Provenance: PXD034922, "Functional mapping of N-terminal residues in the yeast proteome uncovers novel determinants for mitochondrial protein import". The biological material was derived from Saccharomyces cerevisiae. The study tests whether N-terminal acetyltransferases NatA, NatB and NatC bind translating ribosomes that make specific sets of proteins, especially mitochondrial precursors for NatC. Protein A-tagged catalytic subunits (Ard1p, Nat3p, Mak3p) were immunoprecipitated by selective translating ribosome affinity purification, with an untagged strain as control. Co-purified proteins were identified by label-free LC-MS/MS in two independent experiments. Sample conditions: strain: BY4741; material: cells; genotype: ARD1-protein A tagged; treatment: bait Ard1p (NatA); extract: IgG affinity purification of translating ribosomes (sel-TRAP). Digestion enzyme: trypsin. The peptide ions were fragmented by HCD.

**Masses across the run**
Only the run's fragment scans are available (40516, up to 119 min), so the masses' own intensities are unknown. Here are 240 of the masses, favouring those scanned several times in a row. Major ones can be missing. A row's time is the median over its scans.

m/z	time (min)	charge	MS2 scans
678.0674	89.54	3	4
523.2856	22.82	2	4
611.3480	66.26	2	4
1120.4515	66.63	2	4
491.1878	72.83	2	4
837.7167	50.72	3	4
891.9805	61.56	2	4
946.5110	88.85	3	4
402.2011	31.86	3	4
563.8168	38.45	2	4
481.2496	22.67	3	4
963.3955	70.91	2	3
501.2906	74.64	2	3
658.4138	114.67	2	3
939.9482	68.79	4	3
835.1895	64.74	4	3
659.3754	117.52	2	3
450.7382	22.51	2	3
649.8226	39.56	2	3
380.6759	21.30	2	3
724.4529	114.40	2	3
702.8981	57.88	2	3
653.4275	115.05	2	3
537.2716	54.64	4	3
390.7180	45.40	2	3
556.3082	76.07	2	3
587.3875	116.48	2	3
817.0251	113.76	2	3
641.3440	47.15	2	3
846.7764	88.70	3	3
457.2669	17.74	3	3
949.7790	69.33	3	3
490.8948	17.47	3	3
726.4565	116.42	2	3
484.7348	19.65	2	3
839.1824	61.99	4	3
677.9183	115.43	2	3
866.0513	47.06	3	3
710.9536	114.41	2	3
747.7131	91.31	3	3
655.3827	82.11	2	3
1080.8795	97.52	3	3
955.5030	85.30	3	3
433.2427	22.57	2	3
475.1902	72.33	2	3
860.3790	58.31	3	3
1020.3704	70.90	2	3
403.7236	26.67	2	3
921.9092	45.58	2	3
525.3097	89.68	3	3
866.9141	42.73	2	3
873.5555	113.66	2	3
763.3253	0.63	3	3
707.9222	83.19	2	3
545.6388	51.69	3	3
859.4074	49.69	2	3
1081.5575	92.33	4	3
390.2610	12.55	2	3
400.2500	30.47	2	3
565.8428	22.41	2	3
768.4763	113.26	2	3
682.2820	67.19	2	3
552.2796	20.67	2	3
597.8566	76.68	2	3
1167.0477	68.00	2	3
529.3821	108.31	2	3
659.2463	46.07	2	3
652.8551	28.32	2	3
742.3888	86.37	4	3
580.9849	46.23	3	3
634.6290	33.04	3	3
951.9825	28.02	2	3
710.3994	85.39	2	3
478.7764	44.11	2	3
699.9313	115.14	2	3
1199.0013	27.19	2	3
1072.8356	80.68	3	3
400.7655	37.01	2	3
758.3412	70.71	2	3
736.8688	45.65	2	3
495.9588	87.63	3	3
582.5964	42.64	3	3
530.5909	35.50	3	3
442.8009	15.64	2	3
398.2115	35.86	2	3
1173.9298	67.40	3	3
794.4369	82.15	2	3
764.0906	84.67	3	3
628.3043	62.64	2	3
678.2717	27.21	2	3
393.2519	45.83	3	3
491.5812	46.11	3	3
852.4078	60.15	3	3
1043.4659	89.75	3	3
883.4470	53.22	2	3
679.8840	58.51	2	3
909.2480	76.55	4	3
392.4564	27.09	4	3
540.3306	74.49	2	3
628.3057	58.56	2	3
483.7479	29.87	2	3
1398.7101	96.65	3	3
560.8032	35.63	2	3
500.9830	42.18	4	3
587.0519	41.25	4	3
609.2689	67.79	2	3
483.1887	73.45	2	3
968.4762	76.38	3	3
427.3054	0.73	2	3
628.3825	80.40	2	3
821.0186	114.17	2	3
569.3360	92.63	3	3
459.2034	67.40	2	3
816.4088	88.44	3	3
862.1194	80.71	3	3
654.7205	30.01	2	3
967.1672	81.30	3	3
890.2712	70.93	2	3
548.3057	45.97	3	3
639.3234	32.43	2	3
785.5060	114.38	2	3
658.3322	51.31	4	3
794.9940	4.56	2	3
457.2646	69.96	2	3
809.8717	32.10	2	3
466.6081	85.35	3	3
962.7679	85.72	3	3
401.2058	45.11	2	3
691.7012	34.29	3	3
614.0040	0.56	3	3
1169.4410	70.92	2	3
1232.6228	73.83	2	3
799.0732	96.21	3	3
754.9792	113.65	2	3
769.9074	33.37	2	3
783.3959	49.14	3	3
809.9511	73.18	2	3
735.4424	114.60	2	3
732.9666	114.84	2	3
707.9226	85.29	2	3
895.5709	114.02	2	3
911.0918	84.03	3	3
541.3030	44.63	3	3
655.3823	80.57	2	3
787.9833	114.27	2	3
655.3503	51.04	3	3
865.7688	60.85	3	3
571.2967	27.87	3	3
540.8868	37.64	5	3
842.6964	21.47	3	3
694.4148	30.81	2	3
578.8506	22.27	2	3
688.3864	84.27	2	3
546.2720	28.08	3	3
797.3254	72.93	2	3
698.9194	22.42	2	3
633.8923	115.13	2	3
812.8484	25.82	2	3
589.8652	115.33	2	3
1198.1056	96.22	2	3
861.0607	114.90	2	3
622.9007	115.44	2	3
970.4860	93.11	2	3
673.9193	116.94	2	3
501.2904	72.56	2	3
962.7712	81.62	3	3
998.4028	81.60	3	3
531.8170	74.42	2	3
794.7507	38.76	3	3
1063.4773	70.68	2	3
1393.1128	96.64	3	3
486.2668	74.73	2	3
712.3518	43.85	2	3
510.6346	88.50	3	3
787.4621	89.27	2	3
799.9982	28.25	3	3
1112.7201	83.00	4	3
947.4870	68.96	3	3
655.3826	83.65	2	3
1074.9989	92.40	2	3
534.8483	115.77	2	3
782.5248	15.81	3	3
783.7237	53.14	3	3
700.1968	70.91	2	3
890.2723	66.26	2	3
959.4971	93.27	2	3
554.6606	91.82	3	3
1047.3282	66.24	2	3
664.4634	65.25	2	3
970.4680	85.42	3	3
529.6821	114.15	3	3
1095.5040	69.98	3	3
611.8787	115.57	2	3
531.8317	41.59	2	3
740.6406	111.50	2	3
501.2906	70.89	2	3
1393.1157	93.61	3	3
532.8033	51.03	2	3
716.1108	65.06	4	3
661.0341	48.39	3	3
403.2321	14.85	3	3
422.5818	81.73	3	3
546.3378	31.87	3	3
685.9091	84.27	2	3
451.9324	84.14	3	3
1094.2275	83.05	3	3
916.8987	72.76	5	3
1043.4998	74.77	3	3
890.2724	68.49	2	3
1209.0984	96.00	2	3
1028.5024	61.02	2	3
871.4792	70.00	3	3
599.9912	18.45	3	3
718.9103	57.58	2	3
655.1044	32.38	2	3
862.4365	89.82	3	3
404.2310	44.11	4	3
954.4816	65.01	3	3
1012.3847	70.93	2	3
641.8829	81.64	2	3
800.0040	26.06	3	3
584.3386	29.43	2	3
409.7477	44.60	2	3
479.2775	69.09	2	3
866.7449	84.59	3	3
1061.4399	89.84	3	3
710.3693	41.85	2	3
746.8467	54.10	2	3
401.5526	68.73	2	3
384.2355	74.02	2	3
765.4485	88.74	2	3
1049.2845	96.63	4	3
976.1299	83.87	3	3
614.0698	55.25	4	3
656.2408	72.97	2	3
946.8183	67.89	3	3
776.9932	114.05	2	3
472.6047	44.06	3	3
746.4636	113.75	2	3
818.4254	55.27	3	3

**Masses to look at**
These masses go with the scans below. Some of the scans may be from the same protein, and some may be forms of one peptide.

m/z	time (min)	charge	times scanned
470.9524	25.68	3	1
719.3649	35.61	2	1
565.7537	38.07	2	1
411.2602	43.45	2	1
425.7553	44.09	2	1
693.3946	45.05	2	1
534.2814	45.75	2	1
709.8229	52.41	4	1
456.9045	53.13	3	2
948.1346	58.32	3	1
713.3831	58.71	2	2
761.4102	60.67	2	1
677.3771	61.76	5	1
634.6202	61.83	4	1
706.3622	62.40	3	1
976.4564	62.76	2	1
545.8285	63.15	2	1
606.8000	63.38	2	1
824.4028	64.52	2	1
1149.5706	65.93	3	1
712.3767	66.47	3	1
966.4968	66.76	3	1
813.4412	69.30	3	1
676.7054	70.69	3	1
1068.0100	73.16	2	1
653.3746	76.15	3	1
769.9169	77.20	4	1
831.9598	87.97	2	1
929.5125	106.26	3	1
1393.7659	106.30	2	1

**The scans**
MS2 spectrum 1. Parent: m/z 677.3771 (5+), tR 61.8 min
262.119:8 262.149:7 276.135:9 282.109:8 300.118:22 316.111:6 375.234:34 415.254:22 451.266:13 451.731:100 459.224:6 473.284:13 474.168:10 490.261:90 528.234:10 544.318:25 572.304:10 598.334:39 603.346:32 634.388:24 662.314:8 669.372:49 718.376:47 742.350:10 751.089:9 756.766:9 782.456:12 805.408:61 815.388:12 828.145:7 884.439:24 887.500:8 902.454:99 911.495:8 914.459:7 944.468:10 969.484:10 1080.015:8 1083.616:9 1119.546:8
Proposed sequence: QFVESEKLPVIKPLPLHLESPVPSDIDISR
P(correct): 90%
Peak identities:
mz,ion
451.731,y8++
902.454,y8
490.261,y4
805.408,y7
718.376,y6
375.234,y3
603.346,y5
884.439,y8-H2O
300.118,int. PSD
944.468,b8-NH3
276.135,b2
282.109,int. PSD-H2O
262.149,y2

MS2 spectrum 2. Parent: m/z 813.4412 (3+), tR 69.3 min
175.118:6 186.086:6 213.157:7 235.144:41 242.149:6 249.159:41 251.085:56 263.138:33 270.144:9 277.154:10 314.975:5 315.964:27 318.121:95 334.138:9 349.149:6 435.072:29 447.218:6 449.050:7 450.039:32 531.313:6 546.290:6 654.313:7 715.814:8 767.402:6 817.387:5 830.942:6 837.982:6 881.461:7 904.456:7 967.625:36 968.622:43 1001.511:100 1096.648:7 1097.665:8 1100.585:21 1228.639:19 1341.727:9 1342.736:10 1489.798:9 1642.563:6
Proposed sequence: IYSTVITTAFLQVPHLYTTNR
P(correct): 99%
Peak identities:
mz,ion
1001.511,y8
249.159,a2
1100.585,y9
1228.639,y10
1342.736,y11 M+1
277.154,b2
1341.727,y11
881.461,y15++
654.313,y5
904.456,y7
546.290,b5-H2O
830.942,y14++
175.118,y1
767.402,y6
447.218,b4-H2O

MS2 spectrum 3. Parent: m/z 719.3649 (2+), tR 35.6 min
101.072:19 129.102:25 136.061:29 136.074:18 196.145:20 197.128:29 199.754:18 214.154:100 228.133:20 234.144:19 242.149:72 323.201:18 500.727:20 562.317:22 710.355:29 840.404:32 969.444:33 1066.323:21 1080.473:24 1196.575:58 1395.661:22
Proposed sequence: QIVQEYDSLQSK
P(correct): 90%
Peak identities:
mz,ion
214.154,a2
242.149,b2
1196.575,y10
969.444,y8
840.404,y7
710.355,precursor-H2O++
129.102,y1-H2O
1080.473,y9-NH3
562.317,y5
228.133,int. VQ
234.144,y2
101.072,a1
136.074,Y immonium

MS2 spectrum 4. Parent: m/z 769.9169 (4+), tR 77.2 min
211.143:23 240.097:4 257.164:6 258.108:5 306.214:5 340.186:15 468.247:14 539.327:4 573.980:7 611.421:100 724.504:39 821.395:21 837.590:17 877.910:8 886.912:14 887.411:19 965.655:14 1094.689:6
Proposed sequence: NKDSLVSNPHEIYGSMPLEQLIPIILR
P(correct): 90%
Peak identities:
mz,ion
611.421,y5
724.504,y6
211.143,int. PL
821.395,b15++
887.411,b16++ M+1
837.590,y7
340.186,int. PLE
965.655,y8
886.912,b16++
468.247,int. PLEQ
877.910,b16-H2O++
1094.689,y9
306.214,y5++
258.108,int. EQ
240.097,int. EQ-H2O

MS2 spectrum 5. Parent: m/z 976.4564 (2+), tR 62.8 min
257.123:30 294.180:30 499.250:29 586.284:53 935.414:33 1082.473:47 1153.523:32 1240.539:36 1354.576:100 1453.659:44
Proposed sequence: AANELVNSAFGYEYEFK
P(correct): 99%
Peak identities:
mz,ion
1354.576,y11
586.284,y4
1082.473,y8
1453.659,y12
1240.539,y10
935.414,y7
1153.523,y9
257.123,b3
294.180,y2
499.250,b5

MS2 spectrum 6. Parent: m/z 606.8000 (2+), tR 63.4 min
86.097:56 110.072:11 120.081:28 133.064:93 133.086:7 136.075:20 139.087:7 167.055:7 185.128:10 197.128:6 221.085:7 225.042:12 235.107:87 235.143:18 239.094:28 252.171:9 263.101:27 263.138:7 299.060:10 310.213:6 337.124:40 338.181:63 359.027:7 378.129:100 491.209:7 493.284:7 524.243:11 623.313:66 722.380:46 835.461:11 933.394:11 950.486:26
Proposed sequence: DFDLVVADYR
P(correct): 99%
Peak identities:
mz,ion
378.129,b3
235.107,a2
623.313,y5
338.181,y2
86.097,L/I immonium
722.380,y6
120.081,F immonium
263.101,b2
950.486,y8
136.075,Y immonium
835.461,y7
524.243,y4
491.209,b4

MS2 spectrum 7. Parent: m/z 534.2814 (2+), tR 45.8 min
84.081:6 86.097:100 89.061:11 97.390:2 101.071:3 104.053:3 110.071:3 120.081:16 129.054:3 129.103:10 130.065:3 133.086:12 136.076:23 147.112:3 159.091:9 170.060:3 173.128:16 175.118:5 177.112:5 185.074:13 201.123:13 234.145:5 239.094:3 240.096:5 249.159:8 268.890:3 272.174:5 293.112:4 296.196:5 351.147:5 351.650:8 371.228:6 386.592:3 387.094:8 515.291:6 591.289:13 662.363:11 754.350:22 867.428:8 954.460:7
Proposed sequence: LSIYGNWSK
P(correct): 99%
Peak identities:
mz,ion
86.097,L/I immonium
136.076,Y immonium
754.350,y6
173.128,a2
201.123,b2
591.289,y5
129.103,y1-H2O
159.091,W immonium
867.428,y7
954.460,y8
84.081,K-NH3 immonium
296.196,b3-H2O
234.145,y2
147.112,y1

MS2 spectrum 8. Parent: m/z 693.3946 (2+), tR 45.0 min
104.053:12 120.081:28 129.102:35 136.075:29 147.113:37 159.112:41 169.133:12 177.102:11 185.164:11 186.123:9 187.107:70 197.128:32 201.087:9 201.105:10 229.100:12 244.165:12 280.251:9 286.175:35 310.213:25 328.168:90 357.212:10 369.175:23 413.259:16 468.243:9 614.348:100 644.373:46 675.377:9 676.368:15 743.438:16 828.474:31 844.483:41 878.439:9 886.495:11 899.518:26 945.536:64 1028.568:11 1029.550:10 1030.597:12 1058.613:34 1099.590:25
Proposed sequence: MPVITTVGGAQAIK
P(correct): 99%
Peak identities:
mz,ion
328.168,b3
945.536,y10
644.373,y7
844.483,y9
147.113,y1
129.102,y1-H2O
1058.613,y11
310.213,int. PVI
743.438,y8
229.100,b2
104.053,M immonium
201.105,a2

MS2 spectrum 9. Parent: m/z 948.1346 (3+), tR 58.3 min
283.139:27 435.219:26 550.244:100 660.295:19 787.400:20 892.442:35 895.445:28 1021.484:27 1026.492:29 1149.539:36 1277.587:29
Proposed sequence: NAPPATALESQMILQQQETLQN(deam)GGSSK
P(correct): 90%
Peak identities:
mz,ion
550.244,y6
1149.539,y11
892.442,y9
1277.587,y12
1021.484,y10
283.139,b3
435.219,y5
660.295,y7-H2O

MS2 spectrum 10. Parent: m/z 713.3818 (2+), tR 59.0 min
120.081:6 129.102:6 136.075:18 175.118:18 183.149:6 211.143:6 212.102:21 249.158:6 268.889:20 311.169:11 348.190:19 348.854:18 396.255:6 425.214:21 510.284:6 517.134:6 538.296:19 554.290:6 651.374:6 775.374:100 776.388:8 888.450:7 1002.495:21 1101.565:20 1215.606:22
Proposed sequence: IPNVNIPGMLSDR
P(correct): 99%
Peak identities:
mz,ion
775.374,y7
1215.606,y11
1002.495,y9
425.214,int. PNVN
212.102,int. PN
1101.565,y10
538.296,b5
175.118,y1
311.169,int. PNV
888.450,y8
211.143,b2
651.374,b6
183.149,a2

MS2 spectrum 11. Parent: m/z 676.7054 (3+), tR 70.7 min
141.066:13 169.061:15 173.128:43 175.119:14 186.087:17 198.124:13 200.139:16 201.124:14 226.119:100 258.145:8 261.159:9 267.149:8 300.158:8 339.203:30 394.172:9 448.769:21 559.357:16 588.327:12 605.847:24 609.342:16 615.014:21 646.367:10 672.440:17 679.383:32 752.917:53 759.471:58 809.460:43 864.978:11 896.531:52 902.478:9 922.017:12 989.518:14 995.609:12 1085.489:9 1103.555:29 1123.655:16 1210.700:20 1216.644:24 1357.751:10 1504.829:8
Proposed sequence: ANPQIFFSGAVHSLSLLAR
P(correct): 99%
Peak identities:
mz,ion
226.119,int. PQ
759.471,y7
752.917,y14++
896.531,y8
173.128,int. SL-CO
809.460,y15++
679.383,y13++
339.203,int. PQI
605.847,y12++
448.769,y8++
615.014,y17+++
1210.700,y12
672.440,y6
186.087,b2
559.357,y5
1123.655,y11
169.061,b2-NH3
175.119,y1
201.124,int. SL
198.124,int. PQ-CO
922.017,y17++
995.609,y9
864.978,y16-NH3++
1357.751,y13
394.172,b4-NH3
261.159,int. IF
1504.829,y14

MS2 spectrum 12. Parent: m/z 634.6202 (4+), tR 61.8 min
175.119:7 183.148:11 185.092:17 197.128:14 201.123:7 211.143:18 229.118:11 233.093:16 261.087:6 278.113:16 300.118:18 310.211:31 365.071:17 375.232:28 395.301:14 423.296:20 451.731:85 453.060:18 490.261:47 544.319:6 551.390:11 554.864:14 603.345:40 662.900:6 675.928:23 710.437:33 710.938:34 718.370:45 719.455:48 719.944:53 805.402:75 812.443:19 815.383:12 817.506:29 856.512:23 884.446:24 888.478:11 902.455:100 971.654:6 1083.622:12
Relative to scan 1, the neutral mass is about 847.40 Da lighter. The peaks in common include scan 1's y3, y4, y5, y6, y7, y8 and y8++.
Proposed sequence: LPVIKPLPLHLESPVPSDIDISR
P(correct): 99%
Peak identities:
mz,ion
902.455,y8
451.731,y8++
805.402,y7
490.261,y4
718.370,y6
603.345,y5
710.938,b13-H2O++ M+1
710.437,b13-H2O++
310.211,b3
817.506,b15++
375.232,y3
884.446,y8-H2O
675.928,b12++
423.296,b4
211.143,b2
300.118,int. PSD
185.092,int. SP
197.128,int. PV
395.301,a4
554.864,b10++
183.148,a2
551.390,b5
229.118,int. DI
175.119,y1
201.123,int. IS
971.654,b9

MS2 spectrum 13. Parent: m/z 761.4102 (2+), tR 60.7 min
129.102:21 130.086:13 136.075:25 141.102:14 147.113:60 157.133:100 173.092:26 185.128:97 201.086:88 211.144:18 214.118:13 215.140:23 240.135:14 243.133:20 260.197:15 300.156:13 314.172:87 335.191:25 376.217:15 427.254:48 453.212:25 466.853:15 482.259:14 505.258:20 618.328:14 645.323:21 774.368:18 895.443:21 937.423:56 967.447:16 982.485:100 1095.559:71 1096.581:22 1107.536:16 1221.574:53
Proposed sequence: AIELLSNYLETQK
P(correct): 99%
Peak identities:
mz,ion
157.133,a2
982.485,y8
185.128,b2
314.172,b3
1095.559,y9
147.113,y1
427.254,b4
136.075,Y immonium
215.140,int. IE-CO
129.102,y1-H2O
895.443,y7
243.133,int. IE
505.258,y4
376.217,y3
130.086,y1-NH3

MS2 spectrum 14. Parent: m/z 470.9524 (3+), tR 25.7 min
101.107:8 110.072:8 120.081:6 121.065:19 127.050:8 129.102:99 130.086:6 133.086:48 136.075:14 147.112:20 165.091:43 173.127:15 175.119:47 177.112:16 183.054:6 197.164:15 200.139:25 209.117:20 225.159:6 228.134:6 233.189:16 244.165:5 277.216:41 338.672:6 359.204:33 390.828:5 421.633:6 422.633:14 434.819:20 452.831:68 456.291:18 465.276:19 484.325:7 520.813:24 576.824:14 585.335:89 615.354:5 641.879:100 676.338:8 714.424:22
Proposed sequence: KLEELASRPVIR
P(correct): 99%
Peak identities:
mz,ion
641.879,y11++
585.335,y10++
175.119,y1
520.813,y9++
465.276,precursor-NH3+++
456.291,y8++
177.112,b3-H2O++
576.824,y10-NH3++
101.107,a1
484.325,y4
225.159,b2-NH3

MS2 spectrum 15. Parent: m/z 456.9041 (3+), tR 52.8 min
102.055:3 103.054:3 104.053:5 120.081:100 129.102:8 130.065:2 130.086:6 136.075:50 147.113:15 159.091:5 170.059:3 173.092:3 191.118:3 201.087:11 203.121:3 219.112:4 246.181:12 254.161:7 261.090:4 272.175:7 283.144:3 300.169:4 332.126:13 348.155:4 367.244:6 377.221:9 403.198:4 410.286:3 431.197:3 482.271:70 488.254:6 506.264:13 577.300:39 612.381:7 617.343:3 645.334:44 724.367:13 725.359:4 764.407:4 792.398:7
Proposed sequence: RPLDYFAEMVK
P(correct): 99%
Peak identities:
mz,ion
120.081,F immonium
482.271,b4
136.075,Y immonium
645.334,b5
577.300,y5
147.113,y1
724.367,y6
332.126,int. AEM
506.264,y4
246.181,y2
201.087,int. AE
377.221,y3
129.102,y1-H2O
792.398,b6
254.161,b2
130.086,y1-NH3
367.244,b3
488.254,y4-H2O
104.053,M immonium
764.407,a6
348.155,int. FAE
219.112,int. FA
261.090,int. EM
617.343,a5
173.092,int. AE-CO
431.197,int. AEMV
102.055,E immonium
191.118,int. FA-CO

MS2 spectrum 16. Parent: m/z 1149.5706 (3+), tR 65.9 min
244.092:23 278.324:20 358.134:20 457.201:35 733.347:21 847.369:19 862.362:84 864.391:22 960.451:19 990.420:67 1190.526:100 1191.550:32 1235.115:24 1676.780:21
Proposed sequence: NENVYIMIPLKEPLDGTSQLSIQGNDENASR at M+1
P(correct): 90%
Peak identities:
mz,ion
1190.526,y11
862.362,y8
990.420,y9
457.201,b4
1235.115,y23++
244.092,b2
864.391,b7
1676.780,y16
733.347,b6
358.134,b3
960.451,b8-NH3
847.369,b7-NH3

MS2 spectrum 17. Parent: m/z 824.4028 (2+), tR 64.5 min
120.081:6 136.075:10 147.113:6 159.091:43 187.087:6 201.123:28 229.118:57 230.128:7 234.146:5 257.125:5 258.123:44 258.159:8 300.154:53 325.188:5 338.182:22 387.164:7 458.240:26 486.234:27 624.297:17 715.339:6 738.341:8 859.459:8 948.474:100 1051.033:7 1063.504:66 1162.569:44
Proposed sequence: VEAWVDPLNFQDSK
P(correct): 99%
Peak identities:
mz,ion
948.474,y8
1063.504,y9
229.118,b2
300.154,b3
258.123,int. AW
1162.569,y10
159.091,W immonium
201.123,a2
486.234,b4
458.240,a4
624.297,y5
738.341,y6
387.164,int. EAW
230.128,int. AW-CO
147.113,y1
120.081,F immonium
715.339,int. PLNFQD
234.146,y2
325.188,int. PLN

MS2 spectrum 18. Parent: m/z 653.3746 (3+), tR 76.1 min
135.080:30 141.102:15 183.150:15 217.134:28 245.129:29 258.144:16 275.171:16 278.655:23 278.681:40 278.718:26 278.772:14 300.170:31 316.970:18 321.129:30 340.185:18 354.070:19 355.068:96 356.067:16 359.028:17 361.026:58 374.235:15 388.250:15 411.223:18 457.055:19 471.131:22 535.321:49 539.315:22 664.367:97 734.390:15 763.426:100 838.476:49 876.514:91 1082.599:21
Proposed sequence: LWKPIEAPFLVEFLQK
P(correct): 99%
Peak identities:
mz,ion
763.426,y6
664.367,y5
876.514,y7
535.321,y4
838.476,b7
300.170,b2
245.129,int. PF
217.134,int. PF-CO
1082.599,b9
340.185,int. PIE
411.223,int. PIEA
275.171,y2
258.144,y2-NH3
388.250,y3

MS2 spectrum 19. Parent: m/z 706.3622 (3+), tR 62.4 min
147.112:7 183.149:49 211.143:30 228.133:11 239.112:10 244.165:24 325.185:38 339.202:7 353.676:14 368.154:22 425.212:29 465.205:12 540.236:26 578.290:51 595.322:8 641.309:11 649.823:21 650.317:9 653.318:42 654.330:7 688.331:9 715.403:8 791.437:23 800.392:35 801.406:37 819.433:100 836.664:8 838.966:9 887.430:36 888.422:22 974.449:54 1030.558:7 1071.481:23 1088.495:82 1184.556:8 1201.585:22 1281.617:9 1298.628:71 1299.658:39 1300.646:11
Proposed sequence: HTEPLQLPLNSSFLDYSR
P(correct): 99%
Peak identities:
mz,ion
819.433,b7
1088.495,y9
1298.628,y11
974.449,y8
578.290,b5
183.149,int. PL-CO
653.318,y5
1299.658,b12-H2O
325.185,int. PLN
801.406,b7-H2O
887.430,y7
800.392,y6
211.143,int. PL
425.212,y3
540.236,y4
1071.481,y9-NH3
791.437,a7
1201.585,y10
368.154,b3
649.823,y11++
353.676,b6++
465.205,b4
641.309,y11-NH3++
228.133,int. LN
1300.646,b12-NH3
239.112,b2
688.331,b6-H2O
1281.617,y11-NH3
1184.556,y10-NH3
339.202,int. PLQ

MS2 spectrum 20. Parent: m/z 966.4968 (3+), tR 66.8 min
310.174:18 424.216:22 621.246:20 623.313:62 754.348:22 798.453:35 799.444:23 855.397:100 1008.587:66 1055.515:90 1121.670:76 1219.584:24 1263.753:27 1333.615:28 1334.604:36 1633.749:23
Proposed sequence: KINIQSNPIIAANWDYSLTMAQNYK at M+1
P(correct): 90%
Peak identities:
mz,ion
855.397,y7
1055.515,y9
1121.670,b10
1008.587,b9
623.313,y5
798.453,b7
1333.615,y11
1263.753,b12
1633.749,y13
754.348,y6
424.216,y3
310.174,y2

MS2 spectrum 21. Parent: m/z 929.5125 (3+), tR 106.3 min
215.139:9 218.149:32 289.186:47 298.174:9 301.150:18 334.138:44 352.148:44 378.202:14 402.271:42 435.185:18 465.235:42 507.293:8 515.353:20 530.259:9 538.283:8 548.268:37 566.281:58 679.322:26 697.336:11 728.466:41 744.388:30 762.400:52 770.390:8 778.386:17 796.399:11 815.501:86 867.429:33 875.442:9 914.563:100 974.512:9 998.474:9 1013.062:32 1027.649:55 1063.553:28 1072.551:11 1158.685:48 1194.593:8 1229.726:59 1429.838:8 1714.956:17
Proposed sequence: TSYITPVPGGVGPMTVAMLVSNVLLAAK
P(correct): 99%
Peak identities:
mz,ion
914.563,y9
815.501,y8
1229.726,y12
566.281,b5
1027.649,y10
762.400,b7
1158.685,y11
289.186,y3
352.148,b3
334.138,b3-H2O
402.271,y4
465.235,b4
728.466,y7
548.268,b5-H2O
218.149,y2
1013.062,y21++
744.388,b7-H2O
515.353,y5
301.150,int. VSN
1714.956,y17
378.202,int. YIT
1072.551,b11
298.174,int. TPV
215.139,int. IT
538.283,a5
507.293,int. PVPGGV
1429.838,y14

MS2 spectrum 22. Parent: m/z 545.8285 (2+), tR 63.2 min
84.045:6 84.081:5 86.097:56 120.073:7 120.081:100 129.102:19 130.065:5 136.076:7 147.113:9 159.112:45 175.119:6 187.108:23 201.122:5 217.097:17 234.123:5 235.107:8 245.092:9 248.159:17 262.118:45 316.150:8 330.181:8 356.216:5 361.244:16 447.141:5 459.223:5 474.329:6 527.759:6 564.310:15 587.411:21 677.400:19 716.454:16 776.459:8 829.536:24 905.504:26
Proposed sequence: FNLELIITK
P(correct): 99%
Peak identities:
mz,ion
120.081,F immonium
86.097,L/I immonium
262.118,b2
829.536,y7
587.411,y5
129.102,y1-H2O
248.159,y2
716.454,y6
361.244,y3
147.113,y1
245.092,b2-NH3
84.045,E-H2O immonium
474.329,y4
356.216,int. LEL
234.123,a2
84.081,K-NH3 immonium
Apparently also in the isolation window: SVEVLEFLR/2 at m/z 546.31, with y1 175.119, b2 187.108, b3 316.150, y4 564.310, y5 677.400, y7 905.504

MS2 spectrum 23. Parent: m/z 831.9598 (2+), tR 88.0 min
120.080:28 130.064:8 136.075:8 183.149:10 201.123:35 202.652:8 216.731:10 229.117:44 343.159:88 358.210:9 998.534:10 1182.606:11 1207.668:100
Proposed sequence: DLNIPIFFQIDVTK
P(correct): 60%
Peak identities:
mz,ion
1207.668,y10
343.159,b3
229.117,b2
201.123,a2
120.080,F immonium
358.210,int. PIF

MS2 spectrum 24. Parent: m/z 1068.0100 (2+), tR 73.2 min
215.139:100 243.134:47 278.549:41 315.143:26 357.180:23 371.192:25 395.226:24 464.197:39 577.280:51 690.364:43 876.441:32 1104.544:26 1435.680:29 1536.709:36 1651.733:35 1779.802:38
Proposed sequence: EILGADTDESDIWILDSDK
P(correct): 99%
Peak identities:
mz,ion
215.139,a2
577.280,y5
243.134,b2
690.364,y6
464.197,y4
1779.802,y16
1536.709,y13
1651.733,y14
876.441,y7
1435.680,y12
1104.544,y9
395.226,b4-H2O

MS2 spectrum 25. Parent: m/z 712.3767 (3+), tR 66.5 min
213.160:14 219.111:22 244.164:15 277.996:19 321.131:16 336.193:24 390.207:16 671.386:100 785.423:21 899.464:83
Proposed sequence: FAVANLSTMSLVNNPALQSR at M+2
P(correct): 90%
Peak identities:
mz,ion
671.386,y6
899.464,y8
336.193,y6++
219.111,b2
785.423,y7
390.207,y3
213.160,int. LV

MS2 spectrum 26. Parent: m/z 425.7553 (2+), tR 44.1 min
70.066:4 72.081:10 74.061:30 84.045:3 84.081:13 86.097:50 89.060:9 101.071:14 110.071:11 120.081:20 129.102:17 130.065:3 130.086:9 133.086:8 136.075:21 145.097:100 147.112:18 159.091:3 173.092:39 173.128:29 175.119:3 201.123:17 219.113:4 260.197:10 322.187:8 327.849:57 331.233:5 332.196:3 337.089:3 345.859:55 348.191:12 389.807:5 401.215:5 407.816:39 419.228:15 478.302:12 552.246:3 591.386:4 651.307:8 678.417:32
Proposed sequence: TASIFALK
P(correct): 99%
Peak identities:
mz,ion
145.097,a2
86.097,L/I immonium
173.092,b2
678.417,y6
74.061,a1
173.128,int. SI-CO
120.081,F immonium
147.112,y1
129.102,y1-H2O
201.123,int. SI
419.228,int. ASIF
84.081,K-NH3 immonium
478.302,y4
348.191,int. SIF
260.197,y2
130.086,y1-NH3
331.233,y3
219.113,int. FA
591.386,y5
332.196,int. IFA

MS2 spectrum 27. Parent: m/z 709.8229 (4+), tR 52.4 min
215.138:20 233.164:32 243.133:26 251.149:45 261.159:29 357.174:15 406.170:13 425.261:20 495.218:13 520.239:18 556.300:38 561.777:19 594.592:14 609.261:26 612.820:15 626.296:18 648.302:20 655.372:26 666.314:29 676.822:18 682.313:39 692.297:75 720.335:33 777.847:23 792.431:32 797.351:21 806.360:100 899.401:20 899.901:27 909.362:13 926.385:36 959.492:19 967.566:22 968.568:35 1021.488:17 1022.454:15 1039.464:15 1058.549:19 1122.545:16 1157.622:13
Proposed sequence: IENYQYDLWGDSTETNDHVMHLR
P(correct): 99%
Peak identities:
mz,ion
806.360,y14++
251.149,int. HL
556.300,y4
926.385,b7
720.335,y12++
792.431,y6
899.901,y15++ M+1
655.372,y5
243.133,b2
777.847,y13++
797.351,y14-H2O++
648.302,b5
425.261,y3
215.138,a2
899.401,y15++
561.777,y9++
676.822,y11++
626.296,y10++
520.239,b4
1021.488,y8
1122.545,y9
357.174,b3
1022.454,b8-NH3
1039.464,b8
909.362,b7-NH3
406.170,int. NYQ

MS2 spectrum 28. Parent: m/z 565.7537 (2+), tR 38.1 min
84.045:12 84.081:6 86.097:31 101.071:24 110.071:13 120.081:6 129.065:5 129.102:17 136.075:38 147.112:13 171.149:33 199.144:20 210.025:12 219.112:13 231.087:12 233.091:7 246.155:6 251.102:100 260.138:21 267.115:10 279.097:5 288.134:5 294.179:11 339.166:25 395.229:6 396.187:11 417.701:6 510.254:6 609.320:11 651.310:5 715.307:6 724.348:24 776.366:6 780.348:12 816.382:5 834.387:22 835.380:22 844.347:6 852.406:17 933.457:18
Proposed sequence: DYQDVDTFK
P(correct): 99%
Peak identities:
mz,ion
251.102,a2
136.075,Y immonium
101.071,Q immonium
724.348,y6
834.387,y7-H2O
835.380,y7-NH3
129.102,y1-H2O
852.406,y7
147.112,y1
84.045,Q-NH3 immonium
294.179,y2
609.320,y5
510.254,y4
120.081,F immonium
395.229,y3
417.701,y7-H2O++
84.081,K-NH3 immonium
279.097,b2

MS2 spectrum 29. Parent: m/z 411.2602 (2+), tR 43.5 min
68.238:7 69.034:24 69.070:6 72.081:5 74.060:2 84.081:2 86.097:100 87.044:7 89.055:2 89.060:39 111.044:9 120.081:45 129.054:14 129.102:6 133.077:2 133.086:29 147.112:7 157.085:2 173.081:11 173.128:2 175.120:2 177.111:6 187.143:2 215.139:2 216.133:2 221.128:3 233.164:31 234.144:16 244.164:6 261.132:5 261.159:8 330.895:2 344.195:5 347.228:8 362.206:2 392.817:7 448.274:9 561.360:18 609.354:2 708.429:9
Proposed sequence: IFLTISK
P(correct): 99%
Peak identities:
mz,ion
86.097,L/I immonium
120.081,F immonium
233.164,a2
561.360,y5
234.144,y2
448.274,y4
708.429,y6
261.159,b2
347.228,y3
147.112,y1
129.102,y1-H2O
344.195,int. FLT-H2O
216.133,y2-H2O
84.081,K-NH3 immonium
362.206,int. FLT
187.143,int. LT-CO
74.060,T immonium
215.139,int. LT

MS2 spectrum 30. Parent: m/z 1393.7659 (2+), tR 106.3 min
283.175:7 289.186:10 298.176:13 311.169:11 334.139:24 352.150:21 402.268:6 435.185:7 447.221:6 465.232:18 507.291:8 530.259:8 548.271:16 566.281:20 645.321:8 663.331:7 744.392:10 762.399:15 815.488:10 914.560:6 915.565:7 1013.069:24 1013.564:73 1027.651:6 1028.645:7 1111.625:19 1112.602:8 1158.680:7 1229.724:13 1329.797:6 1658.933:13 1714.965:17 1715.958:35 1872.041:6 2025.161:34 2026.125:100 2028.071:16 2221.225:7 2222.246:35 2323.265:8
Same neutral mass as scan 21, at another charge and at about the same time. The peaks in common include that scan's y4, y8, y9, y10, y11, y12, y17 and y21++.
Proposed sequence: TSYITPVPGGVGPMTVAMLVSNVLLAAK
P(correct): 90%
Peak identities:
mz,ion
1013.069,y21++
334.139,b3-H2O
352.150,b3
566.281,b5
465.232,b4
1714.965,y17
548.271,b5-H2O
762.399,b7
298.176,int. TPV
1229.724,y12
311.169,int. VPGG
744.392,b7-H2O
815.488,y8
289.186,y3
645.321,b6-H2O
507.291,int. PVPGGV
1158.680,y11
663.331,b6
2221.225,y23
1028.645,y10 M+1
402.268,y4
447.221,b4-H2O
1027.651,y10
914.560,y9

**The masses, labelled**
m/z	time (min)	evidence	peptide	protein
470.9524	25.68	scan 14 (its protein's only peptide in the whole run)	KLEELASRPVIR	NOP16 (rests on one peptide)
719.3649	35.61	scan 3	QIVQEYDSLQSK	YLL032C
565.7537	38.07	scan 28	DYQDVDTFK	KOG1
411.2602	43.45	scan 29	IFLTISK	UTP9
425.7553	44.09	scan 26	TASIFALK	KOG1
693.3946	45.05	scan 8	MPVITTVGGAQAIK	YLL032C
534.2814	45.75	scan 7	LSIYGNWSK	KOG1
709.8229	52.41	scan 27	IENYQYDLWGDSTETNDHVMHLR	ERB1
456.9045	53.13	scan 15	RPLDYFAEMVK	EBP2
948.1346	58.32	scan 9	NAPPATALESQMILQQQETLQN(deam)GGSSK	KOG1
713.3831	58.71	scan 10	IPNVNIPGMLSDR	KOG1
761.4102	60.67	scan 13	AIELLSNYLETQK	YLL032C
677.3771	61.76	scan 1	QFVESEKLPVIKPLPLHLESPVPSDIDISR	MIS1
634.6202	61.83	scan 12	LPVIKPLPLHLESPVPSDIDISR	MIS1
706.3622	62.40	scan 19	HTEPLQLPLNSSFLDYSR	KOG1
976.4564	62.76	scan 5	AANELVNSAFGYEYEFK	YLL032C
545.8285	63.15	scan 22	FNLELIITK	YLL032C
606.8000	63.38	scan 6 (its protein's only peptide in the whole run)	DFDLVVADYR	UTP30 (rests on one peptide)
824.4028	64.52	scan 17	VEAWVDPLNFQDSK	KOG1
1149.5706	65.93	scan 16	NENVYIMIPLKEPLDGTSQLSIQGNDENASR at M+1	YLL032C
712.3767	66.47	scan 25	FAVANLSTMSLVNNPALQSR at M+2	KOG1
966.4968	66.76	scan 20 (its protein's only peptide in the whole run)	KINIQSNPIIAANWDYSLTMAQNYK at M+1	NOP16 (rests on one peptide)
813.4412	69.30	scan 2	IYSTVITTAFLQVPHLYTTNR	YLL032C
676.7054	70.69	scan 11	ANPQIFFSGAVHSLSLLAR	YLL032C
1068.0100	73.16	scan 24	EILGADTDESDIWILDSDK	UTP9
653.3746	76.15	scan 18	LWKPIEAPFLVEFLQK	YLL032C
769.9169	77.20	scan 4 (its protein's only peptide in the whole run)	NKDSLVSNPHEIYGSMPLEQLIPIILR	SRB4 (rests on one peptide)
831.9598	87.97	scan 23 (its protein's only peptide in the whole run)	DLNIPIFFQIDVTK (uncertain)	BMT5, if the peptide is right (rests on one peptide)
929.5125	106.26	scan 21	TSYITPVPGGVGPMTVAMLVSNVLLAAK	MIS1
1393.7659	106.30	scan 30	TSYITPVPGGVGPMTVAMLVSNVLLAAK	MIS1

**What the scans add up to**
- Scans 1, 12, 21 and 30: 3 peptides of C-1-tetrahydrofolate synthase, mitochondrial (MIS1, P09440). These scans cover residues 294-321 and 323-352 of its 975 residues.
- Scans 2, 3, 5, 8, 11, 13, 16, 18 and 22: 9 peptides of KH domain-containing protein YLL032C (YLL032C, Q07834). These scans cover residues 6-42, 121-129, 233-251, 558-569, 598-645, 697-709 and 768-781 of its 825 residues.
- Scans 7, 9, 10, 17, 19, 25, 26 and 28: 8 peptides of Target of rapamycin complex 1 subunit KOG1 (KOG1, P38873). These scans cover residues 109-122, 335-347, 442-468, 485-504, 799-806, 1132-1149, 1193-1201 and 1285-1293 of its 1557 residues.
- Scans 14 and 20: 2 peptides of Nucleolar protein 16 (NOP16, P40007). These scans cover residues 27-51 and 161-172 of its 231 residues.
- Scans 24 and 29: 2 peptides of U3 small nucleolar RNA-associated protein 9 (UTP9, P38882). These scans cover residues 130-148 and 433-439 of its 575 residues.